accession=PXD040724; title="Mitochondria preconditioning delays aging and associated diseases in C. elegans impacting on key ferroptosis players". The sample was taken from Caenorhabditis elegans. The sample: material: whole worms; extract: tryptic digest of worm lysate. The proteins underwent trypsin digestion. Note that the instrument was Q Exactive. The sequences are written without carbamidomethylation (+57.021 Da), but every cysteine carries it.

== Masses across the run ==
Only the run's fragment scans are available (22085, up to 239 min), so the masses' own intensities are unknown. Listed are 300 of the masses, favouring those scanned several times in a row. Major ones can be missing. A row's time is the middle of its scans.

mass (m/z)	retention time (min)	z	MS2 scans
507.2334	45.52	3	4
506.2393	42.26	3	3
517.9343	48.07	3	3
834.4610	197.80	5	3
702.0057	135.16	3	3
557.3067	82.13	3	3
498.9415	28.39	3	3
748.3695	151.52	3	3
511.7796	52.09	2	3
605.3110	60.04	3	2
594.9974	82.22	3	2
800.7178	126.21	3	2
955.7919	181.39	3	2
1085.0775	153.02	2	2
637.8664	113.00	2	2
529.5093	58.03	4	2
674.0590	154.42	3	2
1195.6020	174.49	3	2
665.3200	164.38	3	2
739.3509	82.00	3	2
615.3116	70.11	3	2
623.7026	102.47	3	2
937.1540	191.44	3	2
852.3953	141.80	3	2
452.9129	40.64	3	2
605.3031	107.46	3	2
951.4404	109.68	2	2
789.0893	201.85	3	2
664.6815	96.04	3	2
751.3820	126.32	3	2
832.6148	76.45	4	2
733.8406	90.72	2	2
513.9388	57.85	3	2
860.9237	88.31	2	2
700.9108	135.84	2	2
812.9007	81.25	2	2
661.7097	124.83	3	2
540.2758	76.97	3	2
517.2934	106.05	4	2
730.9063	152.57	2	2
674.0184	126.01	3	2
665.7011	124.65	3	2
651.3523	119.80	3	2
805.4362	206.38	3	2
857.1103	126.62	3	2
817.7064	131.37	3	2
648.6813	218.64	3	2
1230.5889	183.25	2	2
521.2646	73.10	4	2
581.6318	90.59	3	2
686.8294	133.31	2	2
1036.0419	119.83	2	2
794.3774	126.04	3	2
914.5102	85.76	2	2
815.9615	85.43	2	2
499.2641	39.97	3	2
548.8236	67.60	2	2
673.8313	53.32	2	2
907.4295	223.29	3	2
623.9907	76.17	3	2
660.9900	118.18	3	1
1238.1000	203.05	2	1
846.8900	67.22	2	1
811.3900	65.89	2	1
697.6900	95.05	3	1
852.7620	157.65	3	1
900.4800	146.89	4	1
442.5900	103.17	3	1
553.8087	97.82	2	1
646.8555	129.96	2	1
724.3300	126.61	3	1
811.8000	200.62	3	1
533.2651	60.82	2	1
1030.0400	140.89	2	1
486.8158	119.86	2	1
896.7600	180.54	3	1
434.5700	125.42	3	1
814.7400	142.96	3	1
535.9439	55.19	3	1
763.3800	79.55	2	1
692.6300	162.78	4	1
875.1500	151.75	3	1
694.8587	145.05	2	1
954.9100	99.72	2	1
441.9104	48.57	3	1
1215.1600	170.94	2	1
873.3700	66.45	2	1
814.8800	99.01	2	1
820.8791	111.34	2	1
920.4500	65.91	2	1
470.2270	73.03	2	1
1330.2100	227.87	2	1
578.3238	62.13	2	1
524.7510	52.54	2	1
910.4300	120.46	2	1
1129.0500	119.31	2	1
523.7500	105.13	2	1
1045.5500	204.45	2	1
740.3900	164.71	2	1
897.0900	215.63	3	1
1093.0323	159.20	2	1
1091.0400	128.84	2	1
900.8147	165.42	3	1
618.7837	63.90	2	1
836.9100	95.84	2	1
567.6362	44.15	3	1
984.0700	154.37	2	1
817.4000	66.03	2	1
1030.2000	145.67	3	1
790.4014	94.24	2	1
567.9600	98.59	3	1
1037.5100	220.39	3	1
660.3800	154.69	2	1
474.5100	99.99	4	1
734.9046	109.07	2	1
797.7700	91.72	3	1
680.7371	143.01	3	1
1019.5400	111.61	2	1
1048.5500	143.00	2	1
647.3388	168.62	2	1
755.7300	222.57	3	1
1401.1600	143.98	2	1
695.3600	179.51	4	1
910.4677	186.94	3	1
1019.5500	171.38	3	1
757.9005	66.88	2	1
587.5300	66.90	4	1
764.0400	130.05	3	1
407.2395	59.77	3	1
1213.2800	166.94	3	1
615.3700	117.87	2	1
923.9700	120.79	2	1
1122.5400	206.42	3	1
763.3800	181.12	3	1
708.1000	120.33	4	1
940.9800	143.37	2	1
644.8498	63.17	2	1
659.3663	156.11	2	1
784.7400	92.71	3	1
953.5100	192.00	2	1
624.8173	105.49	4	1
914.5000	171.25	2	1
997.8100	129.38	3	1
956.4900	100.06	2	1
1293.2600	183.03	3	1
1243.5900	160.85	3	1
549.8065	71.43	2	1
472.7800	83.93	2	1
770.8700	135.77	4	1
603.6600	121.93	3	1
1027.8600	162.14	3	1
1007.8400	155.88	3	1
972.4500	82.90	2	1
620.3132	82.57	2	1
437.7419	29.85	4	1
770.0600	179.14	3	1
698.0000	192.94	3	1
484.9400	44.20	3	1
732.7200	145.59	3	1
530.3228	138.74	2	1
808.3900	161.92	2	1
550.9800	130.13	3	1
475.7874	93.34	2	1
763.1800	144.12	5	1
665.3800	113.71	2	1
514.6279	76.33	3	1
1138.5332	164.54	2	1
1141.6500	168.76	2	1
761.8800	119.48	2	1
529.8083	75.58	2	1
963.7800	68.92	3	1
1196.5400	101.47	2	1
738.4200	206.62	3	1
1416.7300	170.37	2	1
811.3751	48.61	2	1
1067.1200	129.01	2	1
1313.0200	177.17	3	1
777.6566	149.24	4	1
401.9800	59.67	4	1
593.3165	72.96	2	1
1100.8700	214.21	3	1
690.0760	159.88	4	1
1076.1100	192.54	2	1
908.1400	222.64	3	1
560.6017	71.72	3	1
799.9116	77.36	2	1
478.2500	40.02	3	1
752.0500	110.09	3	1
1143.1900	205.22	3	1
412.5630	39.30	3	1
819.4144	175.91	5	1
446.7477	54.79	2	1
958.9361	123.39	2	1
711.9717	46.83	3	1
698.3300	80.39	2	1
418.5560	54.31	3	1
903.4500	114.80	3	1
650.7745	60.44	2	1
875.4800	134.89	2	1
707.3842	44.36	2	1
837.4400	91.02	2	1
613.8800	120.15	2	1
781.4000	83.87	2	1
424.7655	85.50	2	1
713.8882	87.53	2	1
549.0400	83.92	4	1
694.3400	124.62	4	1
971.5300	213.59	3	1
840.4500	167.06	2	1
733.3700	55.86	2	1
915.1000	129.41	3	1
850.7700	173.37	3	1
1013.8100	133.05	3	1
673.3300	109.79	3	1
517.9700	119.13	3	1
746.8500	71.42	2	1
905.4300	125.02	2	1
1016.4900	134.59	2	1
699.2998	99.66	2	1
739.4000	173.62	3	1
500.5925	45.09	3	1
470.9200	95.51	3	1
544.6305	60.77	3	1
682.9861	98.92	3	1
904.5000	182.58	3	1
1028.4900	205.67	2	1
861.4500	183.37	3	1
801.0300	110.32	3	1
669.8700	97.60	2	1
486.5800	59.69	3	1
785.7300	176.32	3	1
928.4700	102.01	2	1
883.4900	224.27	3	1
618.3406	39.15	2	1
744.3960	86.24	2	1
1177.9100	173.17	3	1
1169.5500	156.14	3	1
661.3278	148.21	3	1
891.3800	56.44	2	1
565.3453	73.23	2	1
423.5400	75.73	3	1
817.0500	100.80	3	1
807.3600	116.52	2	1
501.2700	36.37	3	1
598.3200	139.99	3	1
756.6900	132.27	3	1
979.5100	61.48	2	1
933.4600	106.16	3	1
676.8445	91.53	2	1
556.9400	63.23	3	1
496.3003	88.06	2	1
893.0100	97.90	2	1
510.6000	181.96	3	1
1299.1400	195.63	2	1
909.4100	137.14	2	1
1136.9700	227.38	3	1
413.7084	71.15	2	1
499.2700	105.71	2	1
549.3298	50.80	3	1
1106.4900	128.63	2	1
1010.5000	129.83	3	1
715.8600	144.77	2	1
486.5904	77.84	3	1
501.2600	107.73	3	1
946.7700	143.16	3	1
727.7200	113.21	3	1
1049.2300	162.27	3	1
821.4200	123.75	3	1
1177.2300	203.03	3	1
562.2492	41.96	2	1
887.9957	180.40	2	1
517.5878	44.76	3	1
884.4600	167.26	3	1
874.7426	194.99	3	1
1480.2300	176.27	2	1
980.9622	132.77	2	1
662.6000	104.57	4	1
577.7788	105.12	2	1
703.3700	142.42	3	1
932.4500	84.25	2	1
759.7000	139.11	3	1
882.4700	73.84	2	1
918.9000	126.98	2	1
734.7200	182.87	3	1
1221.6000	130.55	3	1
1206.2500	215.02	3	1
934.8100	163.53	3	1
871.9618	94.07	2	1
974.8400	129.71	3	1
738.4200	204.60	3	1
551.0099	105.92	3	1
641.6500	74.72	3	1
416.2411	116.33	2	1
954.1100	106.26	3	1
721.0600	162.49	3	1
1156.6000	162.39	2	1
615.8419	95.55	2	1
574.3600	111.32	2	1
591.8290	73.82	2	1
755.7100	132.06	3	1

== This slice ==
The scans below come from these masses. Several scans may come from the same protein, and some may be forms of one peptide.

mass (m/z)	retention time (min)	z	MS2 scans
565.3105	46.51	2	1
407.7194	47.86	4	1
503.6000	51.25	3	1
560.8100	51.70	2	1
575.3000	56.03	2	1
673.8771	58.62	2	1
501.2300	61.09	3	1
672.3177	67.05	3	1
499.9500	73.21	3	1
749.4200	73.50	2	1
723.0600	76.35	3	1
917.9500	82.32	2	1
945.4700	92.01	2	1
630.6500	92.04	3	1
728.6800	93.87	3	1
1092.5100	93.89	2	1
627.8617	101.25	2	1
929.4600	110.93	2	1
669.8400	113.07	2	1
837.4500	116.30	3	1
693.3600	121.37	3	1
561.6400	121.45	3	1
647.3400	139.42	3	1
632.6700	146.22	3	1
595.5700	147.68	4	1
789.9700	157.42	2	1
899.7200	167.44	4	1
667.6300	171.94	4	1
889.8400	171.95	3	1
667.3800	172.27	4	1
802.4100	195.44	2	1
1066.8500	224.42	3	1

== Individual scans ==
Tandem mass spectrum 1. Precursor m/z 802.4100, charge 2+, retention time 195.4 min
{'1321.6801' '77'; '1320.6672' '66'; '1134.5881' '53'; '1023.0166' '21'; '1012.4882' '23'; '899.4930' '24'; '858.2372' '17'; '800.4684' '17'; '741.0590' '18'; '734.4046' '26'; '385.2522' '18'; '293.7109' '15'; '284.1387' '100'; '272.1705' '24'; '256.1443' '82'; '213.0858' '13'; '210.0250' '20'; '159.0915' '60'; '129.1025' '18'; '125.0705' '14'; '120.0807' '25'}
Possible identities:
1. PWWTDALYWLPR	highly likely
Protein: Ceramide synthase hyl-2 (hyl-2, Q7Z139)
Assignments: 159.0915 is immonium W, 256.1443 is a2, 272.1705 is y2, 284.1387 is b2, 385.2522 is y3, 1134.5881 is y9, 1320.6672 is y10, 1321.6801 is y10 13C

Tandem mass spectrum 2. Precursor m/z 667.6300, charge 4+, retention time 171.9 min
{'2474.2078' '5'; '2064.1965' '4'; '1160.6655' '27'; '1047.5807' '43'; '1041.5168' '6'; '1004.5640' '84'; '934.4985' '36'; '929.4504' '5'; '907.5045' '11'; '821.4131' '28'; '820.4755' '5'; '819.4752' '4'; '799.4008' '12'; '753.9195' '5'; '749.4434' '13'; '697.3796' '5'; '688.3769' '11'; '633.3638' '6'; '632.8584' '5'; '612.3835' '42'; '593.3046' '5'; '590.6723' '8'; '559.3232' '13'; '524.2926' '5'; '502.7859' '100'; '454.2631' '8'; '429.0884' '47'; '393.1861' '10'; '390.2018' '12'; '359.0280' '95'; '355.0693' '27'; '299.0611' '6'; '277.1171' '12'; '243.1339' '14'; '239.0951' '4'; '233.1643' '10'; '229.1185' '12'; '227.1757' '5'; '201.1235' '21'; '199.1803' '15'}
Possible identities:
1. DLLVDHQIILLEFIPSAHPNILR picked at isotope +1	almost certain
Protein: 26S proteasome non-ATPase regulatory subunit 5 (CELE_F35G12.12, Q20058)
Assignments: 199.1803 is internal LL-CO, 201.1235 is a2, 227.1757 is internal LL, 229.1185 is b2, 243.1339 is internal LE, 277.1171 is internal EF, 390.2018 is internal LEF, 393.1861 is internal PSAH, 454.2631 is y8^2+, 502.7859 is y9^2+, 524.2926 is b9^2+, 559.3232 is y10^2+, 612.3835 is y5, 632.8584 is y11^2+, 633.3638 is y11^2+ 13C, 688.3769 is y12-H2O^2+, 697.3796 is y12^2+, 749.4434 is y6, 753.9195 is y13^2+, 820.4755 is y7, 821.4131 is b7, 907.5045 is y8, 934.4985 is b8, 1004.5640 is y9, 1047.5807 is b9, 1160.6655 is b10

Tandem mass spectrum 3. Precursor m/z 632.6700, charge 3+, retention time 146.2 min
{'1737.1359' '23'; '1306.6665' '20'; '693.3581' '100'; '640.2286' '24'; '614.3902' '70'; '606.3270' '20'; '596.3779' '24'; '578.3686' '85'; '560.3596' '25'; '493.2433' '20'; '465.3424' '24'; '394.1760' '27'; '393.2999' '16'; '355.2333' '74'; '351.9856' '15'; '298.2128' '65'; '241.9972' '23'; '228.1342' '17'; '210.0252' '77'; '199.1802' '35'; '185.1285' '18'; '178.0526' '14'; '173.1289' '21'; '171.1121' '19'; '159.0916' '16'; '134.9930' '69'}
Possible identities:
1. ETILNGAYLNLSLVCSK picked at isotope +1	about even
2. ETILN(deam)GAYLNLSLVCSK	less likely
Deamidation and a 13C precursor both add about 1 Da.
Protein: peptidylprolyl isomerase (fkb-6, O45418)
Assignments for the first candidate: 394.1760 is y3, 493.2433 is y4, 606.3270 is y5, 693.3581 is y6, 1306.6665 is y12-H2O

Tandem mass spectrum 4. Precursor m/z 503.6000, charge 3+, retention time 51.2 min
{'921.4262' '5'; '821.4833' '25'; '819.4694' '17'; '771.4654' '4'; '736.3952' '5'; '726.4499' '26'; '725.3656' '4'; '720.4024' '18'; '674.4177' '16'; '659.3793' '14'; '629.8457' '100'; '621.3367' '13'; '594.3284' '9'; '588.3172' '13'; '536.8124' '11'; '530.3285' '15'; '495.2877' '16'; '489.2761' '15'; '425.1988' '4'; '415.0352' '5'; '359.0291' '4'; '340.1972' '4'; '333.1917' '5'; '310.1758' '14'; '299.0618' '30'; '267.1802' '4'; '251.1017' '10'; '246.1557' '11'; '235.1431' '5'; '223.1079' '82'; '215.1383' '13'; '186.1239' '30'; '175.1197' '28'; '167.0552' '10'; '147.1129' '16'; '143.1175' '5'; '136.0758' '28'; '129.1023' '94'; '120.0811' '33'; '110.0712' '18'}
Possible identities:
1. SYADRTGVAVNSLR	almost certain
Protein: Small ubiquitin-related modifier (smo-1, P55853)
Assignments: 136.0758 is immonium Y, 175.1197 is y1, 223.1079 is a2, 251.1017 is b2, 489.2761 is y4, 536.8124 is y10^2+, 594.3284 is y11^2+, 621.3367 is y12-NH3^2+, 629.8457 is y12^2+, 659.3793 is y6, 921.4262 is b9

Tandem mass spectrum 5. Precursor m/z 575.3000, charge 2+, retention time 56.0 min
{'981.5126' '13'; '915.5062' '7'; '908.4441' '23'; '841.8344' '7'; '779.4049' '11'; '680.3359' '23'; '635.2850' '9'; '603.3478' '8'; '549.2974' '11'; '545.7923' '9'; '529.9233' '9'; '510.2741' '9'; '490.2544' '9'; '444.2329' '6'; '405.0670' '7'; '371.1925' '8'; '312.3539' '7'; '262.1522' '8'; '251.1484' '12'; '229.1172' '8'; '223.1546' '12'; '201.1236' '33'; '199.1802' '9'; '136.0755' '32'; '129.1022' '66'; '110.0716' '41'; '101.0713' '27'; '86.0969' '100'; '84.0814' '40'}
Possible identities:
1. AAVEVMSTVSR	highly likely
Protein: Ubiquitin carboxyl-terminal hydrolase 47 (CELE_T05H10.1, Q22240)
Assignments: 262.1522 is y2, 371.1925 is b4, 549.2974 is y5, 680.3359 is y6, 779.4049 is y7, 908.4441 is y8

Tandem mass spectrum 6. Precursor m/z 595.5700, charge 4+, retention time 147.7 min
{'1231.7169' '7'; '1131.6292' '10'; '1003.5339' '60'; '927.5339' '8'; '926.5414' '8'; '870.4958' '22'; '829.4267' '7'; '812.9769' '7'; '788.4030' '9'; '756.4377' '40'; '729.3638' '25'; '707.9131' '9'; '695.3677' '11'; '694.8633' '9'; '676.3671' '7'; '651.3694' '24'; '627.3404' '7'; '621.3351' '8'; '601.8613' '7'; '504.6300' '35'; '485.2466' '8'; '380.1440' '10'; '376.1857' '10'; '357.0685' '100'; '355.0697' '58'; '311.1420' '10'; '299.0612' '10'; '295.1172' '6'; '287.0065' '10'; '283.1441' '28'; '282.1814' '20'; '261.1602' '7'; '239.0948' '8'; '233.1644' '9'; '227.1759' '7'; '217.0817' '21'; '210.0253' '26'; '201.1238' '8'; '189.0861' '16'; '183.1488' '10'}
Possible identities:
1. TDYFLDLPLAVKPFGAIHAYK	highly likely
Protein: Ubiquitin carboxyl-terminal hydrolase 47 (CELE_T05H10.1, Q22240)
Assignments: 189.0861 is a2, 217.0817 is b2, 282.1814 is internal PLA, 376.1857 is internal FLD, 380.1440 is b3, 485.2466 is internal IHAY, 504.6300 is y14^3+, 651.3694 is y12^2+, 707.9131 is y13^2+, 756.4377 is y14^2+, 812.9769 is y15^2+, 870.4958 is y16^2+, 1003.5339 is y9, 1131.6292 is y10

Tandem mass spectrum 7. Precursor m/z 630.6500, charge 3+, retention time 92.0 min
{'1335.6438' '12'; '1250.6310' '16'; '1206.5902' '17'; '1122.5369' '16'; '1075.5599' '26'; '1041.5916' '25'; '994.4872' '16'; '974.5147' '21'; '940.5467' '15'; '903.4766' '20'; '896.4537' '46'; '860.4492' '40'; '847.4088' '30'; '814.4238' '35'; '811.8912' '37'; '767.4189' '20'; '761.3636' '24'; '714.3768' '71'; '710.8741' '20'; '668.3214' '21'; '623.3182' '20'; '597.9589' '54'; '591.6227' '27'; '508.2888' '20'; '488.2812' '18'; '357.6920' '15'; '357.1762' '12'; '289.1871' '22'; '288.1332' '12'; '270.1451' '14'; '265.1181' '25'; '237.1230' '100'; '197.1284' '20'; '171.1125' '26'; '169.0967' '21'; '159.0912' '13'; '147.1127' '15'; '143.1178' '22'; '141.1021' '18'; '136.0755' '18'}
Possible identities:
1. VPATWEMTAEEKLDAAK	almost certain
Protein: peptidylprolyl isomerase (fkb-6, O45418)
Assignments: 147.1127 is y1, 159.0912 is immonium W, 197.1284 is b2, 270.1451 is internal PAT, 289.1871 is y3, 668.3214 is y12^2+, 761.3636 is y13^2+, 811.8912 is y14^2+, 847.4088 is y15^2+, 903.4766 is y8, 974.5147 is y9, 1075.5599 is y10, 1206.5902 is y11, 1335.6438 is y12
Probably co-isolated: TYAYTNHTLLPEALER (3+, m/z 631.32): 265.1181 is b2, 488.2812 is y4, 714.3768 is y6, 940.5467 is y8, 1041.5916 is y9

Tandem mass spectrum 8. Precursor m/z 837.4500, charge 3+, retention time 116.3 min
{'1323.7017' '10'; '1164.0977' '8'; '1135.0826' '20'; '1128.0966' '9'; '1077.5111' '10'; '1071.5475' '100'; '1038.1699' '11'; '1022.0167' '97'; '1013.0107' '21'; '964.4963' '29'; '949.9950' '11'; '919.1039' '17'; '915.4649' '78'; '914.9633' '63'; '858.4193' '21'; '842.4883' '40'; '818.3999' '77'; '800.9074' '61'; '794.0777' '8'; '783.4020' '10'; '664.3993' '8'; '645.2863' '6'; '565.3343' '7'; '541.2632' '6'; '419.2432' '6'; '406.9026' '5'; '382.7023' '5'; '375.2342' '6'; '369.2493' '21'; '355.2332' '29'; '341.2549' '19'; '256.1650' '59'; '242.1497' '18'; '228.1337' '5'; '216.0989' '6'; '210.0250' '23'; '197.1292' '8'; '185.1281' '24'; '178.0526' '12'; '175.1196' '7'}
Possible identities:
1. LAAIVN(deam)VIDGNRVQIDGPSSDVTR	highly likely
Protein: Large ribosomal subunit protein eL14 (rpl-14, Q9XVE9)
Assignments: 175.1196 is y1, 185.1281 is b2, 228.1337 is internal VQ, 242.1497 is internal QI, 256.1650 is b3, 341.2549 is a4, 355.2332 is internal AAIV, 369.2493 is b4, 375.2342 is y3, 565.3343 is b6-H2O, 664.3993 is b7-H2O, 800.9074 is y15^2+, 818.3999 is y8, 858.4193 is y16^2+, 914.9633 is y17^2+, 915.4649 is y17^2+ 13C, 964.4963 is y18^2+, 1013.0107 is y19-H2O^2+, 1022.0167 is y19^2+, 1071.5475 is y20^2+, 1128.0966 is y21^2+

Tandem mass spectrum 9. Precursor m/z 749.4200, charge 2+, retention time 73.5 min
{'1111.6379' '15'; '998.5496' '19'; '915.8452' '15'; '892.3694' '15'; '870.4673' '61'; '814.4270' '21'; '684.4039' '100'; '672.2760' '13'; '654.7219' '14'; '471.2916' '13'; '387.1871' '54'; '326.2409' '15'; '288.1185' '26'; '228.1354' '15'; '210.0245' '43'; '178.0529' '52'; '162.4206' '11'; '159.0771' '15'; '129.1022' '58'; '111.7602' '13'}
Possible identities:
1. SAEVLKADPELIGR	highly likely
Protein: 26S proteasome non-ATPase regulatory subunit 5 (CELE_F35G12.12, Q20058)
Assignments: 159.0771 is b2, 288.1185 is b3, 387.1871 is b4, 684.4039 is y6, 814.4270 is b8, 870.4673 is y8, 998.5496 is y9, 1111.6379 is y10

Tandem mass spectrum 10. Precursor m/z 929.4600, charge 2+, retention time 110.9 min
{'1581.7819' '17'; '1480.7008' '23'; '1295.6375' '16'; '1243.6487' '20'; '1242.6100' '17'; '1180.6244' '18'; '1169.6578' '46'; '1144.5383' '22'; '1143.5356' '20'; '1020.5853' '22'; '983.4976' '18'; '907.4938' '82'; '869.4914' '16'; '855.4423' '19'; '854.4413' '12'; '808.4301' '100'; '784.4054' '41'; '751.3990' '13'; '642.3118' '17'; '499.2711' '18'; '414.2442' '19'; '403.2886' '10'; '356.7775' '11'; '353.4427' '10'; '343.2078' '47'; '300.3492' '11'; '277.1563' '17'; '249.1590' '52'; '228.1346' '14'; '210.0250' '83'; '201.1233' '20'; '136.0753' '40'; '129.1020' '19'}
Possible identities:
1. YITGENCIVGGGVSYRL	highly likely
Protein: DeHydrogenases, Short chain (CELE_R119.3, O61709)
Assignments: 136.0753 is immonium Y, 249.1590 is a2, 277.1563 is b2, 751.3990 is y7, 808.4301 is y8, 907.4938 is y9, 1020.5853 is y10, 1180.6244 is y11, 1480.7008 is y14, 1581.7819 is y15
Probably co-isolated: GAVKPSSIQEVFLGQVCQANAGQAPAR (3+, m/z 928.48): 228.1346 is b3, 343.2078 is y3, 414.2442 is y4, 784.4054 is y8, 855.4423 is y9, 983.4976 is y10, 1143.5356 is y11

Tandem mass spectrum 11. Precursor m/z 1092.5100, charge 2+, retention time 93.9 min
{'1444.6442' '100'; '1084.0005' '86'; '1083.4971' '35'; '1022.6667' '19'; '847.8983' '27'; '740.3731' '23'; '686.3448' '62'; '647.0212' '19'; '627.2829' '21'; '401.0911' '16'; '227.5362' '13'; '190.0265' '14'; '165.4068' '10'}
Possible identities:
1. EVNFHIGEGSEEGLPEGVER	about even
Protein: peptidylprolyl isomerase (fkb-6, O45418), if the peptide is right
Assignments: 627.2829 is b5, 686.3448 is y6, 740.3731 is b6, 847.8983 is y16^2+, 1083.4971 is parent-H2O^2+, 1084.0005 is parent-NH3^2+, 1444.6442 is y14

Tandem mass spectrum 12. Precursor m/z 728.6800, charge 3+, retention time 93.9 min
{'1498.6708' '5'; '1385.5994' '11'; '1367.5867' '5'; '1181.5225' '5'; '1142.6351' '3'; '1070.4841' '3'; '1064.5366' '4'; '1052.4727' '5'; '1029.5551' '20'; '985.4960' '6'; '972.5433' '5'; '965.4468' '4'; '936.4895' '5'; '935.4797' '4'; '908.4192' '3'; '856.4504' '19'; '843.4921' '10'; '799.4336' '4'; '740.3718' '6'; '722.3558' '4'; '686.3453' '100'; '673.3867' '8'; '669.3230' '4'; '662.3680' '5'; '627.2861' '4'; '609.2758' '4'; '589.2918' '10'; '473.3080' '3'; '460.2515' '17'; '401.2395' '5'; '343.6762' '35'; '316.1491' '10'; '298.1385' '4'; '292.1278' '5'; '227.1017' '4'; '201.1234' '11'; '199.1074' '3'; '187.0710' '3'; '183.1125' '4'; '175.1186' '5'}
Possible identities:
1. EVNFHIGEGSEEGLPEGVER	almost certain
Protein: peptidylprolyl isomerase (fkb-6, O45418)
Assignments: 175.1186 is y1, 187.0710 is internal GE, 199.1074 is internal PE-CO, 201.1234 is a2, 227.1017 is internal PE, 343.6762 is y6^2+, 460.2515 is y4, 589.2918 is y5, 609.2758 is b5-H2O, 627.2861 is b5, 669.3230 is y6-NH3, 686.3453 is y6, 722.3558 is b6-H2O, 740.3718 is b6, 799.4336 is y7, 856.4504 is y8, 908.4192 is b8-H2O, 965.4468 is b9-H2O, 985.4960 is y9, 1052.4727 is b10-H2O, 1070.4841 is b10, 1181.5225 is b11-H2O, 1367.5867 is b13-H2O, 1385.5994 is b13, 1498.6708 is b14

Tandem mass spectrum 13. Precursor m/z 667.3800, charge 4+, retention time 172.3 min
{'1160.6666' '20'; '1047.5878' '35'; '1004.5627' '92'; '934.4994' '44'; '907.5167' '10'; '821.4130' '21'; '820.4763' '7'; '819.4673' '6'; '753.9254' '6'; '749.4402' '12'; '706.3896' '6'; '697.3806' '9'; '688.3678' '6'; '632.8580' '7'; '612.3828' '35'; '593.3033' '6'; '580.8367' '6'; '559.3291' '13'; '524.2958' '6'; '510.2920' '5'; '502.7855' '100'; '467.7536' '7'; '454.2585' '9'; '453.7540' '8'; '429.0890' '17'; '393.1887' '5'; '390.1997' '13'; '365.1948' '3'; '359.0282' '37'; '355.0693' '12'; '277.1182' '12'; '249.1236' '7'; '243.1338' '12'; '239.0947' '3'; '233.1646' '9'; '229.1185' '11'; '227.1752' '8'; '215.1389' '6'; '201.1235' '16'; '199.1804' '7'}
Possible identities:
1. DLLVDHQIILLEFIPSAHPNILR	almost certain
Protein: 26S proteasome non-ATPase regulatory subunit 5 (CELE_F35G12.12, Q20058)
Assignments: 199.1804 is internal LL-CO, 201.1235 is a2, 215.1389 is internal LE-CO, 227.1752 is internal LL, 229.1185 is b2, 243.1338 is internal LE, 249.1236 is internal EF-CO, 277.1182 is internal EF, 390.1997 is internal LEF, 393.1887 is internal PSAH, 454.2585 is y8^2+, 467.7536 is b8^2+, 502.7855 is y9^2+, 524.2958 is b9^2+, 559.3291 is y10^2+, 580.8367 is b10^2+, 612.3828 is y5, 632.8580 is y11^2+, 697.3806 is y12^2+, 749.4402 is y6, 753.9254 is y13^2+, 820.4763 is y7, 821.4130 is b7, 907.5167 is y8, 934.4994 is b8, 1004.5627 is y9, 1047.5878 is b9, 1160.6666 is b10

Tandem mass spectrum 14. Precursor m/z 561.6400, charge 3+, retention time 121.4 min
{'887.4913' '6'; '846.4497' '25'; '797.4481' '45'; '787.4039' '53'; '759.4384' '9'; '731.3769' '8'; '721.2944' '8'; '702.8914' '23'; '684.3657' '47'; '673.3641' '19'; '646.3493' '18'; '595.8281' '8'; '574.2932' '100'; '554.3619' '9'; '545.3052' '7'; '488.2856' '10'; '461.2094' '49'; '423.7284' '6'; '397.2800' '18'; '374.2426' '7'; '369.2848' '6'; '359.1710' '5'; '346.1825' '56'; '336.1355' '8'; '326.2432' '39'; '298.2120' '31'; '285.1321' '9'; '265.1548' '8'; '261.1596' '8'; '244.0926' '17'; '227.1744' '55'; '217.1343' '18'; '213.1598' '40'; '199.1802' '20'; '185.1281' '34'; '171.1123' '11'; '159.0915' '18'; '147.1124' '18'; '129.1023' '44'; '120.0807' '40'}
Possible identities:
1. DQGKLAAIVNVIDGNR	highly likely
Protein: Large ribosomal subunit protein eL14 (rpl-14, Q9XVE9)
Assignments: 185.1281 is internal LA, 213.1598 is internal IV, 244.0926 is b2, 346.1825 is y3, 461.2094 is y4, 574.2932 is y5, 673.3641 is y6, 684.3657 is b7, 787.4039 is y7, 797.4481 is b8

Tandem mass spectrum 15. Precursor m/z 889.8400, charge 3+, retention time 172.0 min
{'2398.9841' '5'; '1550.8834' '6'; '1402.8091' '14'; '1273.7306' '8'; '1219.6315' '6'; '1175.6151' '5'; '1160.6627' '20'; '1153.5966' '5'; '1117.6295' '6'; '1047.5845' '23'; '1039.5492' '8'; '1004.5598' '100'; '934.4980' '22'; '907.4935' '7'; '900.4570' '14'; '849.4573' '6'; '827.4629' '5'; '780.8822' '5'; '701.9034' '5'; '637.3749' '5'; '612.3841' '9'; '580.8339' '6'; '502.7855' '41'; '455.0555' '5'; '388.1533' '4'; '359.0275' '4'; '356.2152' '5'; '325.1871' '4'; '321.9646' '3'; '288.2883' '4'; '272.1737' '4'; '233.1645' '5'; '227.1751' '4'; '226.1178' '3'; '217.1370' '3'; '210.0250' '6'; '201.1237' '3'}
Possible identities:
1. DLLVDHQIILLEFIPSAHPNILR picked at isotope +1	highly likely
Protein: 26S proteasome non-ATPase regulatory subunit 5 (CELE_F35G12.12, Q20058)
Assignments: 201.1237 is a2, 227.1751 is internal LL, 325.1871 is internal PNI, 356.2152 is internal LLE, 502.7855 is y9^2+, 580.8339 is b10^2+, 612.3841 is y5, 637.3749 is b11^2+, 701.9034 is b12^2+, 907.4935 is y8, 934.4980 is b8, 1004.5598 is y9, 1047.5845 is b9, 1117.6295 is y10, 1160.6627 is b10, 1273.7306 is b11, 1402.8091 is b12

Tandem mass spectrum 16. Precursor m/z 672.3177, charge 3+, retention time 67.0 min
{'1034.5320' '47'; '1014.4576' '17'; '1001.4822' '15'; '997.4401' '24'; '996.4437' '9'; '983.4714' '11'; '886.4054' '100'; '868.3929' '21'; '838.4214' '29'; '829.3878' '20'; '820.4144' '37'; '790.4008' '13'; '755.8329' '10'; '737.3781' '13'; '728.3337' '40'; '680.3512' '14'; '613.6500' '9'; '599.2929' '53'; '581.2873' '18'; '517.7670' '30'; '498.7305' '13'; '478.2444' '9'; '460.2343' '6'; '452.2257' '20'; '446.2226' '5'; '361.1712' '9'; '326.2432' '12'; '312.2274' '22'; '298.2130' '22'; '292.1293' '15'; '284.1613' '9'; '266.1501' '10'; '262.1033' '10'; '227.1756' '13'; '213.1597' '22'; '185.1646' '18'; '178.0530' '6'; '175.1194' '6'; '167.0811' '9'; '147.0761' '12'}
Possible identities:
1. VLAHCVGTYQGTEFYNR	almost certain
Protein: peptidylprolyl isomerase (fkb-6, O45418)
Assignments: 175.1194 is y1, 185.1646 is a2, 213.1597 is b2, 292.1293 is internal YQ, 452.2257 is y3, 498.7305 is y8-H2O^2+, 581.2873 is b5, 599.2929 is y4, 680.3512 is b6, 728.3337 is y5, 737.3781 is b7, 820.4144 is b8-H2O, 829.3878 is y6, 838.4214 is b8, 868.3929 is y7-H2O, 886.4054 is y7, 983.4714 is b9-H2O, 996.4437 is y8-H2O, 997.4401 is y8-NH3, 1001.4822 is b9, 1014.4576 is y8

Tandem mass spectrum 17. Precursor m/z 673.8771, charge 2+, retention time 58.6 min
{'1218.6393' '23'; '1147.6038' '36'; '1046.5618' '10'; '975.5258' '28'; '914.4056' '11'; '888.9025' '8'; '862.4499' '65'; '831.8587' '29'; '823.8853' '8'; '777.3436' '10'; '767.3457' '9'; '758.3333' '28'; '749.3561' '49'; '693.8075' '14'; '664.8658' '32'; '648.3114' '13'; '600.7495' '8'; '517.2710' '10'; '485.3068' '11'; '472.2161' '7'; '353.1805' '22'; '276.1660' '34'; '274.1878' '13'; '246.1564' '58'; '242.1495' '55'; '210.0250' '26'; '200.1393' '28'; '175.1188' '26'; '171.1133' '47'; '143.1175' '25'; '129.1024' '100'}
Possible identities:
1. KATALLTMNEVR	almost certain
Protein: peptidylprolyl isomerase (fkb-6, O45418)
Assignments: 175.1188 is y1, 200.1393 is b2, 274.1878 is y2, 485.3068 is b5, 517.2710 is y4, 648.3114 is y5, 664.8658 is parent-H2O^2+, 749.3561 is y6, 862.4499 is y7, 975.5258 is y8, 1046.5618 is y9, 1147.6038 is y10, 1218.6393 is y11

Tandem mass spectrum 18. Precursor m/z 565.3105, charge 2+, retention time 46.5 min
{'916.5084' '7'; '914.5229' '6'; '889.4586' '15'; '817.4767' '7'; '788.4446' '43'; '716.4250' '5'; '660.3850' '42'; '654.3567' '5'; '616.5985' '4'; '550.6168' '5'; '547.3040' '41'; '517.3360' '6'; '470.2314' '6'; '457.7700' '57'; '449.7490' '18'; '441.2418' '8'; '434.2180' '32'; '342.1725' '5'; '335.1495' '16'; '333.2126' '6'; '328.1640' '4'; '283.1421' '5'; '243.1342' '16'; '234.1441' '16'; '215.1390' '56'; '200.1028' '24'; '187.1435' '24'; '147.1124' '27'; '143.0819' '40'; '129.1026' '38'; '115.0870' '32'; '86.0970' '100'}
Possible identities:
1. AAAQQIIVCR	almost certain
Protein: peptidylprolyl isomerase (fkb-6, O45418)
Assignments: 86.0970 is immonium L/I, 115.0870 is a2, 143.0819 is b2, 200.1028 is internal AQ, 328.1640 is internal AQQ, 335.1495 is y2, 342.1725 is b4, 434.2180 is y3, 470.2314 is b5, 547.3040 is y4, 660.3850 is y5, 788.4446 is y6, 916.5084 is y7

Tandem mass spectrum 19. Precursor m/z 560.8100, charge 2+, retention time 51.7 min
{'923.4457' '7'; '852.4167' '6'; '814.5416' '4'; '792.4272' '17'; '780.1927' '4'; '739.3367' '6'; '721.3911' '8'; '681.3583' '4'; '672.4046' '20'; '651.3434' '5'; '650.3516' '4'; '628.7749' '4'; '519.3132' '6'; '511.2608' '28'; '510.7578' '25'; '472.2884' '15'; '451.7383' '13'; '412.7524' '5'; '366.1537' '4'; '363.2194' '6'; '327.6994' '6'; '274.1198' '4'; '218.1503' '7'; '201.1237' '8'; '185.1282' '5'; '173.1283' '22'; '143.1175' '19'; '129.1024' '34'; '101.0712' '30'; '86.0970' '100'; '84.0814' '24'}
Possible identities:
1. LSQAAMSTLAK	highly likely
Protein: DeHydrogenases, Short chain (CELE_R119.3, O61709)
Assignments: 84.0814 is immonium K-NH3, 86.0970 is immonium L/I, 101.0712 is immonium Q, 129.1024 is y1-H2O, 173.1283 is a2, 185.1282 is internal LA, 201.1237 is b2, 218.1503 is y2, 274.1198 is internal AAM, 451.7383 is y9-H2O^2+, 519.3132 is y5, 650.3516 is y6, 721.3911 is y7, 792.4272 is y8

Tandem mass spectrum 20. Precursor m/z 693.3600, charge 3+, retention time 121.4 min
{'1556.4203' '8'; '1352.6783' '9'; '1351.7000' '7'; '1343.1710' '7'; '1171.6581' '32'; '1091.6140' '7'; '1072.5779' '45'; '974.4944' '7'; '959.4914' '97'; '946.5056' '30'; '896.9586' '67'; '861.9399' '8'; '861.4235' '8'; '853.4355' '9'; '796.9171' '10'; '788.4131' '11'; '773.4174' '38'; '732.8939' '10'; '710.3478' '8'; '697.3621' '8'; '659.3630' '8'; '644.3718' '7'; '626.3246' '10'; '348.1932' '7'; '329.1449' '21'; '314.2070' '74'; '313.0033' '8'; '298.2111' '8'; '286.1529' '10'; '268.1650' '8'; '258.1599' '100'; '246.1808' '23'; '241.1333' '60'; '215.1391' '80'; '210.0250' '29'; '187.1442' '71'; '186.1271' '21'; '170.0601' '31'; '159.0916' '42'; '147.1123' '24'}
Possible identities:
1. WVAEQLEMDKDQFVIVK	almost certain
Protein: Ubiquitin carboxyl-terminal hydrolase 47 (CELE_T05H10.1, Q22240)
Assignments: 147.1123 is y1, 159.0916 is immonium W, 246.1808 is y2, 258.1599 is a2, 286.1529 is b2, 329.1449 is internal AEQ, 710.3478 is b6-NH3, 732.8939 is y12^2+, 788.4131 is y13-NH3^2+, 796.9171 is y13^2+, 896.9586 is y15^2+, 946.5056 is y16^2+, 1091.6140 is y9, 1351.7000 is y11

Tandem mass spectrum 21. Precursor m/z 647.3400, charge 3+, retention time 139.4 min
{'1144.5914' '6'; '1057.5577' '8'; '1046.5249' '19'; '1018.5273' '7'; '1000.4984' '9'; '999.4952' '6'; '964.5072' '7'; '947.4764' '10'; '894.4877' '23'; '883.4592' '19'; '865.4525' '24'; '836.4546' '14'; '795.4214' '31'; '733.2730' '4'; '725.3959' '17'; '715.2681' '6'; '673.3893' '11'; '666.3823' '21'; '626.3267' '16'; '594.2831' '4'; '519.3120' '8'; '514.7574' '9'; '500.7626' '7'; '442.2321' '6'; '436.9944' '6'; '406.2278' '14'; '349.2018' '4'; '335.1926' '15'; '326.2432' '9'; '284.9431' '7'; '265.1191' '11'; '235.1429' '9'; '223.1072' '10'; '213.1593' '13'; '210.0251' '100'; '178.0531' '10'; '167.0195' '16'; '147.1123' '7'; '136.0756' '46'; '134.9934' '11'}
Possible identities:
1. LGRPSDVASYVEFLASTK	almost certain
Protein: DeHydrogenases, Short chain (CELE_R119.3, O61709)
Assignments: 136.0756 is immonium Y, 147.1123 is y1, 335.1926 is y3, 406.2278 is y4, 442.2321 is b9^2+, 514.7574 is b10-H2O^2+, 519.3120 is y5, 626.3267 is b6, 666.3823 is y6, 725.3959 is b7, 795.4214 is y7, 865.4525 is b9-H2O, 883.4592 is b9, 894.4877 is y8, 1018.5273 is a10, 1046.5249 is b10, 1057.5577 is y9, 1144.5914 is y10

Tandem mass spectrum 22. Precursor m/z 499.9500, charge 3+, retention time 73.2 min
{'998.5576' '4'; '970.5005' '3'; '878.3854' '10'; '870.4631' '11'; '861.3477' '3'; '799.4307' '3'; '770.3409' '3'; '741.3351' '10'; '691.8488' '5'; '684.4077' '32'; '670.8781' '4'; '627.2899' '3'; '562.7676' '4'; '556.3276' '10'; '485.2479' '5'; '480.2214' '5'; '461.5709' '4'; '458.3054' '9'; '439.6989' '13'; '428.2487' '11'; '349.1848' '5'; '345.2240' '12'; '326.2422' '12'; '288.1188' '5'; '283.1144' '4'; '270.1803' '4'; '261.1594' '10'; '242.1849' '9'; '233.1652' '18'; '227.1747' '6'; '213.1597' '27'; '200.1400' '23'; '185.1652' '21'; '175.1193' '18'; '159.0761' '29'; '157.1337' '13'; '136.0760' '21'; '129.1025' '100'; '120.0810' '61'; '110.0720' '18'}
The same neutral mass as scan 9, in a different charge state and at about the same time. Shared peaks include scan 9's b2, b3, y6, y8 and y9.
Possible identities:
1. SAEVLKADPELIGR	almost certain
Protein: 26S proteasome non-ATPase regulatory subunit 5 (CELE_F35G12.12, Q20058)
Assignments: 159.0761 is b2, 175.1193 is y1, 288.1188 is b3, 345.2240 is y3, 428.2487 is internal LKAD, 458.3054 is y4, 556.3276 is y10^2+, 684.4077 is y6, 799.4307 is y7, 870.4631 is y8, 998.5576 is y9
Probably co-isolated: MKLFVHNFMSSR (3+, m/z 499.59): 349.1848 is y3, 480.2214 is y4, 627.2899 is y5, 741.3351 is y6

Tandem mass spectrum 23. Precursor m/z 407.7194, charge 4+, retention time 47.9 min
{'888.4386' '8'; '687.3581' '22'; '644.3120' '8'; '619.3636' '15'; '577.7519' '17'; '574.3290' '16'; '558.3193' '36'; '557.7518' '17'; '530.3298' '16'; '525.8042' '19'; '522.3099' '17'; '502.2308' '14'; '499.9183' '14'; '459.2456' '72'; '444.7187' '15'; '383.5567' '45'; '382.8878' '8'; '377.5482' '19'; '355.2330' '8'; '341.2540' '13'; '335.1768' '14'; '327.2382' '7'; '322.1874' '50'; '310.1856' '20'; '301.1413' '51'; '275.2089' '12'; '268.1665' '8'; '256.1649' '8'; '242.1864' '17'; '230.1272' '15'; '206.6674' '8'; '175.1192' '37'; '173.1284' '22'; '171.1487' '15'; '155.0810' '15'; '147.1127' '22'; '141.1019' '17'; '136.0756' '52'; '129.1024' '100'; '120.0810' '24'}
Possible identities:
1. IKVVGQDSNEVHFR	almost certain
Protein: Small ubiquitin-related modifier (smo-1, P55853)
Assignments: 120.0810 is immonium F, 175.1192 is y1, 230.1272 is y3^2+, 242.1864 is b2, 256.1649 is internal VVG, 322.1874 is y2, 327.2382 is internal KVV, 335.1768 is y5-H2O^2+, 341.2540 is b3, 444.7187 is y7^2+, 459.2456 is y3, 502.2308 is y8^2+, 557.7518 is y9-NH3^2+, 558.3193 is y4, 644.3120 is y11^2+, 687.3581 is y5, 888.4386 is y7

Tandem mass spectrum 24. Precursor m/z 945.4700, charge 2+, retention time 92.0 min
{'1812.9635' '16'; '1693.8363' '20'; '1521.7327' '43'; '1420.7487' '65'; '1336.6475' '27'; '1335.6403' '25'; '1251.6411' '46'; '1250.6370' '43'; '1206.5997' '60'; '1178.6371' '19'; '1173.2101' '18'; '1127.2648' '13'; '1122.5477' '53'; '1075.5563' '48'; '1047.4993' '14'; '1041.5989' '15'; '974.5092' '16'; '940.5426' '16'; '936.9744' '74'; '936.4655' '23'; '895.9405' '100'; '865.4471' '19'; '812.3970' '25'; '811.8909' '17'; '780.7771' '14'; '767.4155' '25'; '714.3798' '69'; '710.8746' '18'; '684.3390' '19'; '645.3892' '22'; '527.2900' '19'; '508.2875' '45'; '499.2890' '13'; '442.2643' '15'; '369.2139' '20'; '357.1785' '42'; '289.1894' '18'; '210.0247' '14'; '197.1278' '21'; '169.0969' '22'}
The same neutral mass as scan 7, in a different charge state and at about the same time. Recurring here: scan 7's b2, y3, y9, y10, y11, y12 and y14^2+.
Possible identities:
1. VPATWEMTAEEKLDAAK	almost certain
Protein: peptidylprolyl isomerase (fkb-6, O45418)
Assignments: 169.0969 is internal PA, 197.1278 is b2, 289.1894 is y3, 369.2139 is b4, 499.2890 is y5-H2O, 645.3892 is y6, 684.3390 is b6, 811.8909 is y14^2+, 812.3970 is y14^2+ 13C, 895.9405 is y16^2+, 936.4655 is parent-H2O^2+, 936.9744 is parent-NH3^2+, 974.5092 is y9, 1075.5563 is y10, 1206.5997 is y11, 1335.6403 is y12, 1336.6475 is y12 13C, 1521.7327 is y13, 1693.8363 is y15

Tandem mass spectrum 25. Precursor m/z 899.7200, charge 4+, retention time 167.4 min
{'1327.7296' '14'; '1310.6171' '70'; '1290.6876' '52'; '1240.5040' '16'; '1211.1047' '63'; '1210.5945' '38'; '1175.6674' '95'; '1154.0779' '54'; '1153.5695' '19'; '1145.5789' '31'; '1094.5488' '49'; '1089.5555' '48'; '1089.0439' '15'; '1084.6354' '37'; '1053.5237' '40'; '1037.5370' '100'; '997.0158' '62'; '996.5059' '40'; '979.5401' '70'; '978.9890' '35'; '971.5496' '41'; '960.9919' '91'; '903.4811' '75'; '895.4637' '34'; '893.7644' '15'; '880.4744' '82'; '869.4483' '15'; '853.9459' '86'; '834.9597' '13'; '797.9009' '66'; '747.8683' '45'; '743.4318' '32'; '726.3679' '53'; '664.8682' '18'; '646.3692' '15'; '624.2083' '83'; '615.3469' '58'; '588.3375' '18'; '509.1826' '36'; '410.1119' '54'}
Possible identities:
1. FRPSTVEVNPTHEVLVDANAENPVVSFVEALSK picked at isotope +1	highly likely
Protein: Ubiquitin carboxyl-terminal hydrolase 47 (CELE_T05H10.1, Q22240)
Assignments: 588.3375 is y11^2+, 646.3692 is y6, 726.3679 is b20^3+, 747.8683 is b13^2+, 853.9459 is b15^2+, 880.4744 is y8, 895.4637 is y17^2+, 903.4811 is b16^2+, 960.9919 is b17^2+, 979.5401 is y9, 996.5059 is b18^2+, 997.0158 is b18^2+ 13C, 1053.5237 is b19^2+, 1089.0439 is b20^2+, 1153.5695 is b21^2+, 1154.0779 is b21^2+ 13C, 1175.6674 is y11, 1210.5945 is b22^2+, 1211.1047 is b22^2+ 13C

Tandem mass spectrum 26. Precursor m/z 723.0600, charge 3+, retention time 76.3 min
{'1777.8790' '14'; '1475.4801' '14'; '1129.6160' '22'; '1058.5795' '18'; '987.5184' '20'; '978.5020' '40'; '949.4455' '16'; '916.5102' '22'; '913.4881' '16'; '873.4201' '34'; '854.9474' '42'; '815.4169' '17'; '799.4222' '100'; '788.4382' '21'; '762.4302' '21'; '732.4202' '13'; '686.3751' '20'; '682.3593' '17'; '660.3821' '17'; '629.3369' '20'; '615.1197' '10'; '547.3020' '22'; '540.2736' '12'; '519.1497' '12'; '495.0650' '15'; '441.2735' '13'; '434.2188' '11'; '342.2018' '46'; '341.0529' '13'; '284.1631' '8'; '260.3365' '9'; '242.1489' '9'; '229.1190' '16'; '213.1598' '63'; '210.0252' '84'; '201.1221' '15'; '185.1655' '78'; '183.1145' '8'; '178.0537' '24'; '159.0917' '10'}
Against scan 18, this peptide measures about 1037.55 Da heavier. Recurring here: scan 18's y3, y4, y5, y6 and y7.
Possible identities:
1. IVEVEPENKAAAQQIIVCR	almost certain
Protein: peptidylprolyl isomerase (fkb-6, O45418)
Assignments: 185.1655 is a2, 201.1221 is internal VE-CO, 213.1598 is b2, 229.1190 is internal VE, 242.1489 is internal QI, 342.2018 is b3, 434.2188 is y3, 441.2735 is b4, 540.2736 is internal PENKA, 547.3020 is y4, 660.3821 is y5, 686.3751 is y12^2+, 788.4382 is y6, 799.4222 is y14^2+, 854.9474 is y15-H2O^2+, 913.4881 is y16^2+, 916.5102 is y7, 1058.5795 is y9, 1129.6160 is y10

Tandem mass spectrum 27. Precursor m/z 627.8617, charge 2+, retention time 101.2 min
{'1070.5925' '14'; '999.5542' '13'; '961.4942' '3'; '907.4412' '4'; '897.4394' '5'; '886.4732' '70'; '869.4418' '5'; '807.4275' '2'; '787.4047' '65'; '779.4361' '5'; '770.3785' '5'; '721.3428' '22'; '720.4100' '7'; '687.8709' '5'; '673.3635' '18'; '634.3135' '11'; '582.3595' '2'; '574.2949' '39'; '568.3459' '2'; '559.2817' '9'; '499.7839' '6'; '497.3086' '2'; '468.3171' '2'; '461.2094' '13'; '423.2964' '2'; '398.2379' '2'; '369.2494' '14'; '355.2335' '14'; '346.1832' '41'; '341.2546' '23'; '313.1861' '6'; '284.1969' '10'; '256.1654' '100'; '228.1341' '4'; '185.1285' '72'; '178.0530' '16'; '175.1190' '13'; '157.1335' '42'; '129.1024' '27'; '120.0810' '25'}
Relative to scan 14, this peptide measures about 428.19 Da lighter. Recurring here: scan 14's y3, y4, y5, y6 and y7. Moved by the same mass: scan 14's b8 to 369.2494 (b4 here).
Possible identities:
1. LAAIVNVIDGNR	almost certain
Protein: Large ribosomal subunit protein eL14 (rpl-14, Q9XVE9)
Assignments: 157.1335 is a2, 175.1190 is y1, 185.1285 is b2, 256.1654 is b3, 284.1969 is internal AIV, 313.1861 is internal VNV, 341.2546 is a4, 346.1832 is y3, 355.2335 is internal AAIV, 369.2494 is b4, 398.2379 is internal AIVN, 461.2094 is y4, 468.3171 is b5, 574.2949 is y5, 582.3595 is b6, 673.3635 is y6, 770.3785 is y7-NH3, 787.4047 is y7, 869.4418 is y8-NH3, 886.4732 is y8, 999.5542 is y9, 1070.5925 is y10

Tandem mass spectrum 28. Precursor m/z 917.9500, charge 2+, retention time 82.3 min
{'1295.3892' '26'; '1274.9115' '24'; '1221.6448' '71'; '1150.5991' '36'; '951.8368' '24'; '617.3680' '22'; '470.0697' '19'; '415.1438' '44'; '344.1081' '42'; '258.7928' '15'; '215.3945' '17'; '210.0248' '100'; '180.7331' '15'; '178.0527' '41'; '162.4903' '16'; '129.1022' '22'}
Possible identities:
1. (ac)-ADDAAQAGDNAEYIKIK	highly likely
Protein: Small ubiquitin-related modifier (smo-1, P55853)
Assignments: 129.1022 is y1-H2O, 344.1081 is b3, 415.1438 is b4, 1150.5991 is y10, 1221.6448 is y11

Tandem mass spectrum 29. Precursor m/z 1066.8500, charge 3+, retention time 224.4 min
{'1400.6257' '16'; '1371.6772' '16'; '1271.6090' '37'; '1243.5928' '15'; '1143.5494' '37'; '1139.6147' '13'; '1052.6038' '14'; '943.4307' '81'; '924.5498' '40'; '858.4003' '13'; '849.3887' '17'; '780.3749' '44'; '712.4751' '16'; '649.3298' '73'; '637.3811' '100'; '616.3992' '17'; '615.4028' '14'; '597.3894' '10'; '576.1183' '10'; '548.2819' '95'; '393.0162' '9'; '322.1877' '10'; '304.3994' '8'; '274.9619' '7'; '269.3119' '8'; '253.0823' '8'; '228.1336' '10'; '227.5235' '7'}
Possible identities:
1. YVGLVNQAMTCYLNSLVQSLYMTPEFR picked at isotope +1	less likely
2. YVGLVNQAMTCYLN(deam)SLVQSLYMTPEFR	less likely
3. YVGLVN(deam)QAMTCYLNSLVQSLYMTPEFR	less likely
4. YVGLVNQ(deam)AMTCYLNSLVQSLYMTPEFR	less likely
Deamidation and a 13C precursor both add about 1 Da.
Protein: Ubiquitin carboxyl-terminal hydrolase 47 (CELE_T05H10.1, Q22240)
Assignments for the first candidate: 228.1336 is internal LN, 322.1877 is y2, 548.2819 is y4, 649.3298 is y5, 780.3749 is y6, 943.4307 is y7, 1143.5494 is y9, 1271.6090 is y10, 1400.6257 is b12

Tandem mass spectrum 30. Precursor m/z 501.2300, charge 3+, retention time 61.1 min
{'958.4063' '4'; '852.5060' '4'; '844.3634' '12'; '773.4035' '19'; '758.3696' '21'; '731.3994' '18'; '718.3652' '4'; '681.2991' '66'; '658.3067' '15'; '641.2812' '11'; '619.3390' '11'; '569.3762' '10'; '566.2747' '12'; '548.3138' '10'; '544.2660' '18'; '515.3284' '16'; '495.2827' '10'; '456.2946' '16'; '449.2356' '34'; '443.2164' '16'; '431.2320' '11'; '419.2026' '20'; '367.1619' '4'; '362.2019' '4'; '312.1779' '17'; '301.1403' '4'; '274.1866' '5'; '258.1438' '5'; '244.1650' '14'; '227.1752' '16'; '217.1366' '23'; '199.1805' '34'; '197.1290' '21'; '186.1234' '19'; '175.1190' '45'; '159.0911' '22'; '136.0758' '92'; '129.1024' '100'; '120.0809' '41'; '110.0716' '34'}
Possible identities:
1. RFDFDYNTMHR	highly likely
Protein: Ubiquitin carboxyl-terminal hydrolase 47 (CELE_T05H10.1, Q22240)
Assignments: 110.0716 is immonium H, 120.0809 is immonium F, 136.0758 is immonium Y, 175.1190 is y1, 312.1779 is y2, 419.2026 is b3, 443.2164 is y3, 544.2660 is y4, 566.2747 is b4, 641.2812 is y5-NH3, 658.3067 is y5, 681.2991 is b5, 844.3634 is b6, 958.4063 is b7

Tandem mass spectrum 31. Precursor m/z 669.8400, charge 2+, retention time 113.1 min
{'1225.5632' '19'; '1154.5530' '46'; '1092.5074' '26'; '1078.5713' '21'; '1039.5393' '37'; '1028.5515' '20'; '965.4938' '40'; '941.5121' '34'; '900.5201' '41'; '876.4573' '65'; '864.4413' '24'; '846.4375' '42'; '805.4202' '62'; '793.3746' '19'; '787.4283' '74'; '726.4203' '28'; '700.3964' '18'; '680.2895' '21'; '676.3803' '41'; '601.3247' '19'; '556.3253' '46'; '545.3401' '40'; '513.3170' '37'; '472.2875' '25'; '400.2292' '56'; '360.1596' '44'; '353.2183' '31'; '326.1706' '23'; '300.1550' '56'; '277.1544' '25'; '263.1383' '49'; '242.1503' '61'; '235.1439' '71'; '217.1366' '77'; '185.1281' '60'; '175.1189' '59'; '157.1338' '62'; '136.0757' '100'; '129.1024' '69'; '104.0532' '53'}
Possible identities:
1. IADYAEMGSLLR	almost certain
Protein: Bis(5'-nucleosyl)-tetraphosphatase [asymmetrical] (ndx-4, Q9U2M7)
Assignments: 104.0532 is immonium M, 136.0757 is immonium Y, 157.1338 is a2, 175.1189 is y1, 185.1281 is b2, 300.1550 is b3, 545.3401 is y5, 676.3803 is y6, 805.4202 is y7, 876.4573 is y8, 1154.5530 is y10
Probably co-isolated: VVLQLSVEPLSR (2+, m/z 670.40): 472.2875 is y4, 700.3964 is y6, 787.4283 is y7, 900.5201 is y8

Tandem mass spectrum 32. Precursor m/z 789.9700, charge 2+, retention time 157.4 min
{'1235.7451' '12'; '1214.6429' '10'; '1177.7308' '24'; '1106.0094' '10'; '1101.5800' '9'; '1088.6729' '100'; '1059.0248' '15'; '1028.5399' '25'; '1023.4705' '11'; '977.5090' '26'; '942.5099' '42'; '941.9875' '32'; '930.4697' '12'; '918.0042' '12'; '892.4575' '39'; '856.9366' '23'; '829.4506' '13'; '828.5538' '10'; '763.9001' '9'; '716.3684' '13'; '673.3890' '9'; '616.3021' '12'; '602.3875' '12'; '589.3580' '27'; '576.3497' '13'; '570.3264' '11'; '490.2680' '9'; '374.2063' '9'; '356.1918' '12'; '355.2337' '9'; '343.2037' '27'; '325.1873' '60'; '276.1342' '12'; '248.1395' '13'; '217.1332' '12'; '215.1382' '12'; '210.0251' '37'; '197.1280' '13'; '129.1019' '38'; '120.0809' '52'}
Possible identities:
1. ITQFPYLLTIQLK picked at isotope +1	highly likely
Protein: Ubiquitin carboxyl-terminal hydrolase 47 (CELE_T05H10.1, Q22240)
Assignments: 120.0809 is immonium F, 129.1019 is y1-H2O, 197.1280 is b2-H2O, 215.1382 is b2, 325.1873 is b3-H2O, 343.2037 is b3, 355.2337 is internal IQL, 374.2063 is internal PYL, 490.2680 is b4, 602.3875 is y5, 673.3890 is y11-H2O^2+, 828.5538 is y7, 1088.6729 is y9, 1235.7451 is y10

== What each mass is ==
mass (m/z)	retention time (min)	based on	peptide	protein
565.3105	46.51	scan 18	AAAQQIIVCR	fkb-6
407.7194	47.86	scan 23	IKVVGQDSNEVHFR	smo-1
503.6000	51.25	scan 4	SYADRTGVAVNSLR	smo-1
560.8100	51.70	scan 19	LSQAAMSTLAK	DeHydrogenases, Short chain (O61709)
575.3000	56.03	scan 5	AAVEVMSTVSR	Ubiquitin carboxyl-terminal hydrolase 47 (Q22240)
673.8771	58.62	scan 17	KATALLTMNEVR	fkb-6
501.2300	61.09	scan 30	RFDFDYNTMHR	Ubiquitin carboxyl-terminal hydrolase 47 (Q22240)
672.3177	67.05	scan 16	VLAHCVGTYQGTEFYNR	fkb-6
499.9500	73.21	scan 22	SAEVLKADPELIGR	26S proteasome non-ATPase regulatory subunit 5 (Q20058)
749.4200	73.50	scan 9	SAEVLKADPELIGR	26S proteasome non-ATPase regulatory subunit 5 (Q20058)
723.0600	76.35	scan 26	IVEVEPENKAAAQQIIVCR	fkb-6
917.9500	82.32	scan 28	(ac)-ADDAAQAGDNAEYIKIK	smo-1
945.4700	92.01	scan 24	VPATWEMTAEEKLDAAK	fkb-6
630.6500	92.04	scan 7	VPATWEMTAEEKLDAAK	fkb-6
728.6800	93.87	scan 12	EVNFHIGEGSEEGLPEGVER	fkb-6
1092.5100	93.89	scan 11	EVNFHIGEGSEEGLPEGVER (uncertain)	fkb-6, if the peptide is right
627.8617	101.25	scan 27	LAAIVNVIDGNR	rpl-14
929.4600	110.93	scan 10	YITGENCIVGGGVSYRL	DeHydrogenases, Short chain (O61709)
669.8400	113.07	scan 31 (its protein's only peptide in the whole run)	IADYAEMGSLLR	ndx-4 (rests on one peptide)
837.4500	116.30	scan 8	LAAIVN(deam)VIDGNRVQIDGPSSDVTR	rpl-14
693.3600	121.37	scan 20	WVAEQLEMDKDQFVIVK	Ubiquitin carboxyl-terminal hydrolase 47 (Q22240)
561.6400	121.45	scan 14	DQGKLAAIVNVIDGNR	rpl-14
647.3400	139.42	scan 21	LGRPSDVASYVEFLASTK	DeHydrogenases, Short chain (O61709)
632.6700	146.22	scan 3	ETILNGAYLNLSLVCSK picked at isotope +1 (uncertain)	fkb-6
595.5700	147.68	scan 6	TDYFLDLPLAVKPFGAIHAYK	Ubiquitin carboxyl-terminal hydrolase 47 (Q22240)
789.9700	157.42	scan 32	ITQFPYLLTIQLK picked at isotope +1	Ubiquitin carboxyl-terminal hydrolase 47 (Q22240)
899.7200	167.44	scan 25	FRPSTVEVNPTHEVLVDANAENPVVSFVEALSK picked at isotope +1	Ubiquitin carboxyl-terminal hydrolase 47 (Q22240)
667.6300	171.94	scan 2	DLLVDHQIILLEFIPSAHPNILR picked at isotope +1	26S proteasome non-ATPase regulatory subunit 5 (Q20058)
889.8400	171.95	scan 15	DLLVDHQIILLEFIPSAHPNILR picked at isotope +1	26S proteasome non-ATPase regulatory subunit 5 (Q20058)
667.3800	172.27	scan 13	DLLVDHQIILLEFIPSAHPNILR	26S proteasome non-ATPase regulatory subunit 5 (Q20058)
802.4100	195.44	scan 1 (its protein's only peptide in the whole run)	PWWTDALYWLPR	hyl-2 (rests on one peptide)
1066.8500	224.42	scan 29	YVGLVNQAMTCYLNSLVQSLYMTPEFR picked at isotope +1 (uncertain)	Ubiquitin carboxyl-terminal hydrolase 47 (Q22240)

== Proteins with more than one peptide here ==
- Scans 2, 9, 13, 15 and 22: 2 peptides of 26S proteasome non-ATPase regulatory subunit 5 (CELE_F35G12.12, Q20058). These scans cover residues 76-98 and 458-471 of its 491 residues.
- Scans 3, 7, 12, 16, 17, 18, 24 and 26: 7 peptides of peptidylprolyl isomerase (fkb-6, O45418). These scans cover residues 153-189, 239-255, 299-315, 343-354 and 363-381 of its 431 residues. Scan 11 may belong here too.
- Scans 4, 23 and 28: 3 peptides of Small ubiquitin-related modifier (smo-1, P55853). These scans cover residues 2-30 and 43-56 of its 91 residues.
- Scans 5, 6, 20, 25, 29, 30 and 32: 7 peptides of Ubiquitin carboxyl-terminal hydrolase 47 (CELE_T05H10.1, Q22240). These scans cover residues 87-113, 228-248, 286-309, 832-842, 1013-1029 and 1184-1216 of its 1326 residues.
- Scans 8, 14 and 27: 3 peptides of Large ribosomal subunit protein eL14 (rpl-14, Q9XVE9). These scans cover residues 20-47 of its 135 residues.
- Scans 10, 19 and 21: 3 peptides of DeHydrogenases, Short chain (CELE_R119.3, O61709). These scans cover residues 117-127, 217-234 and 237-253 of its 253 residues.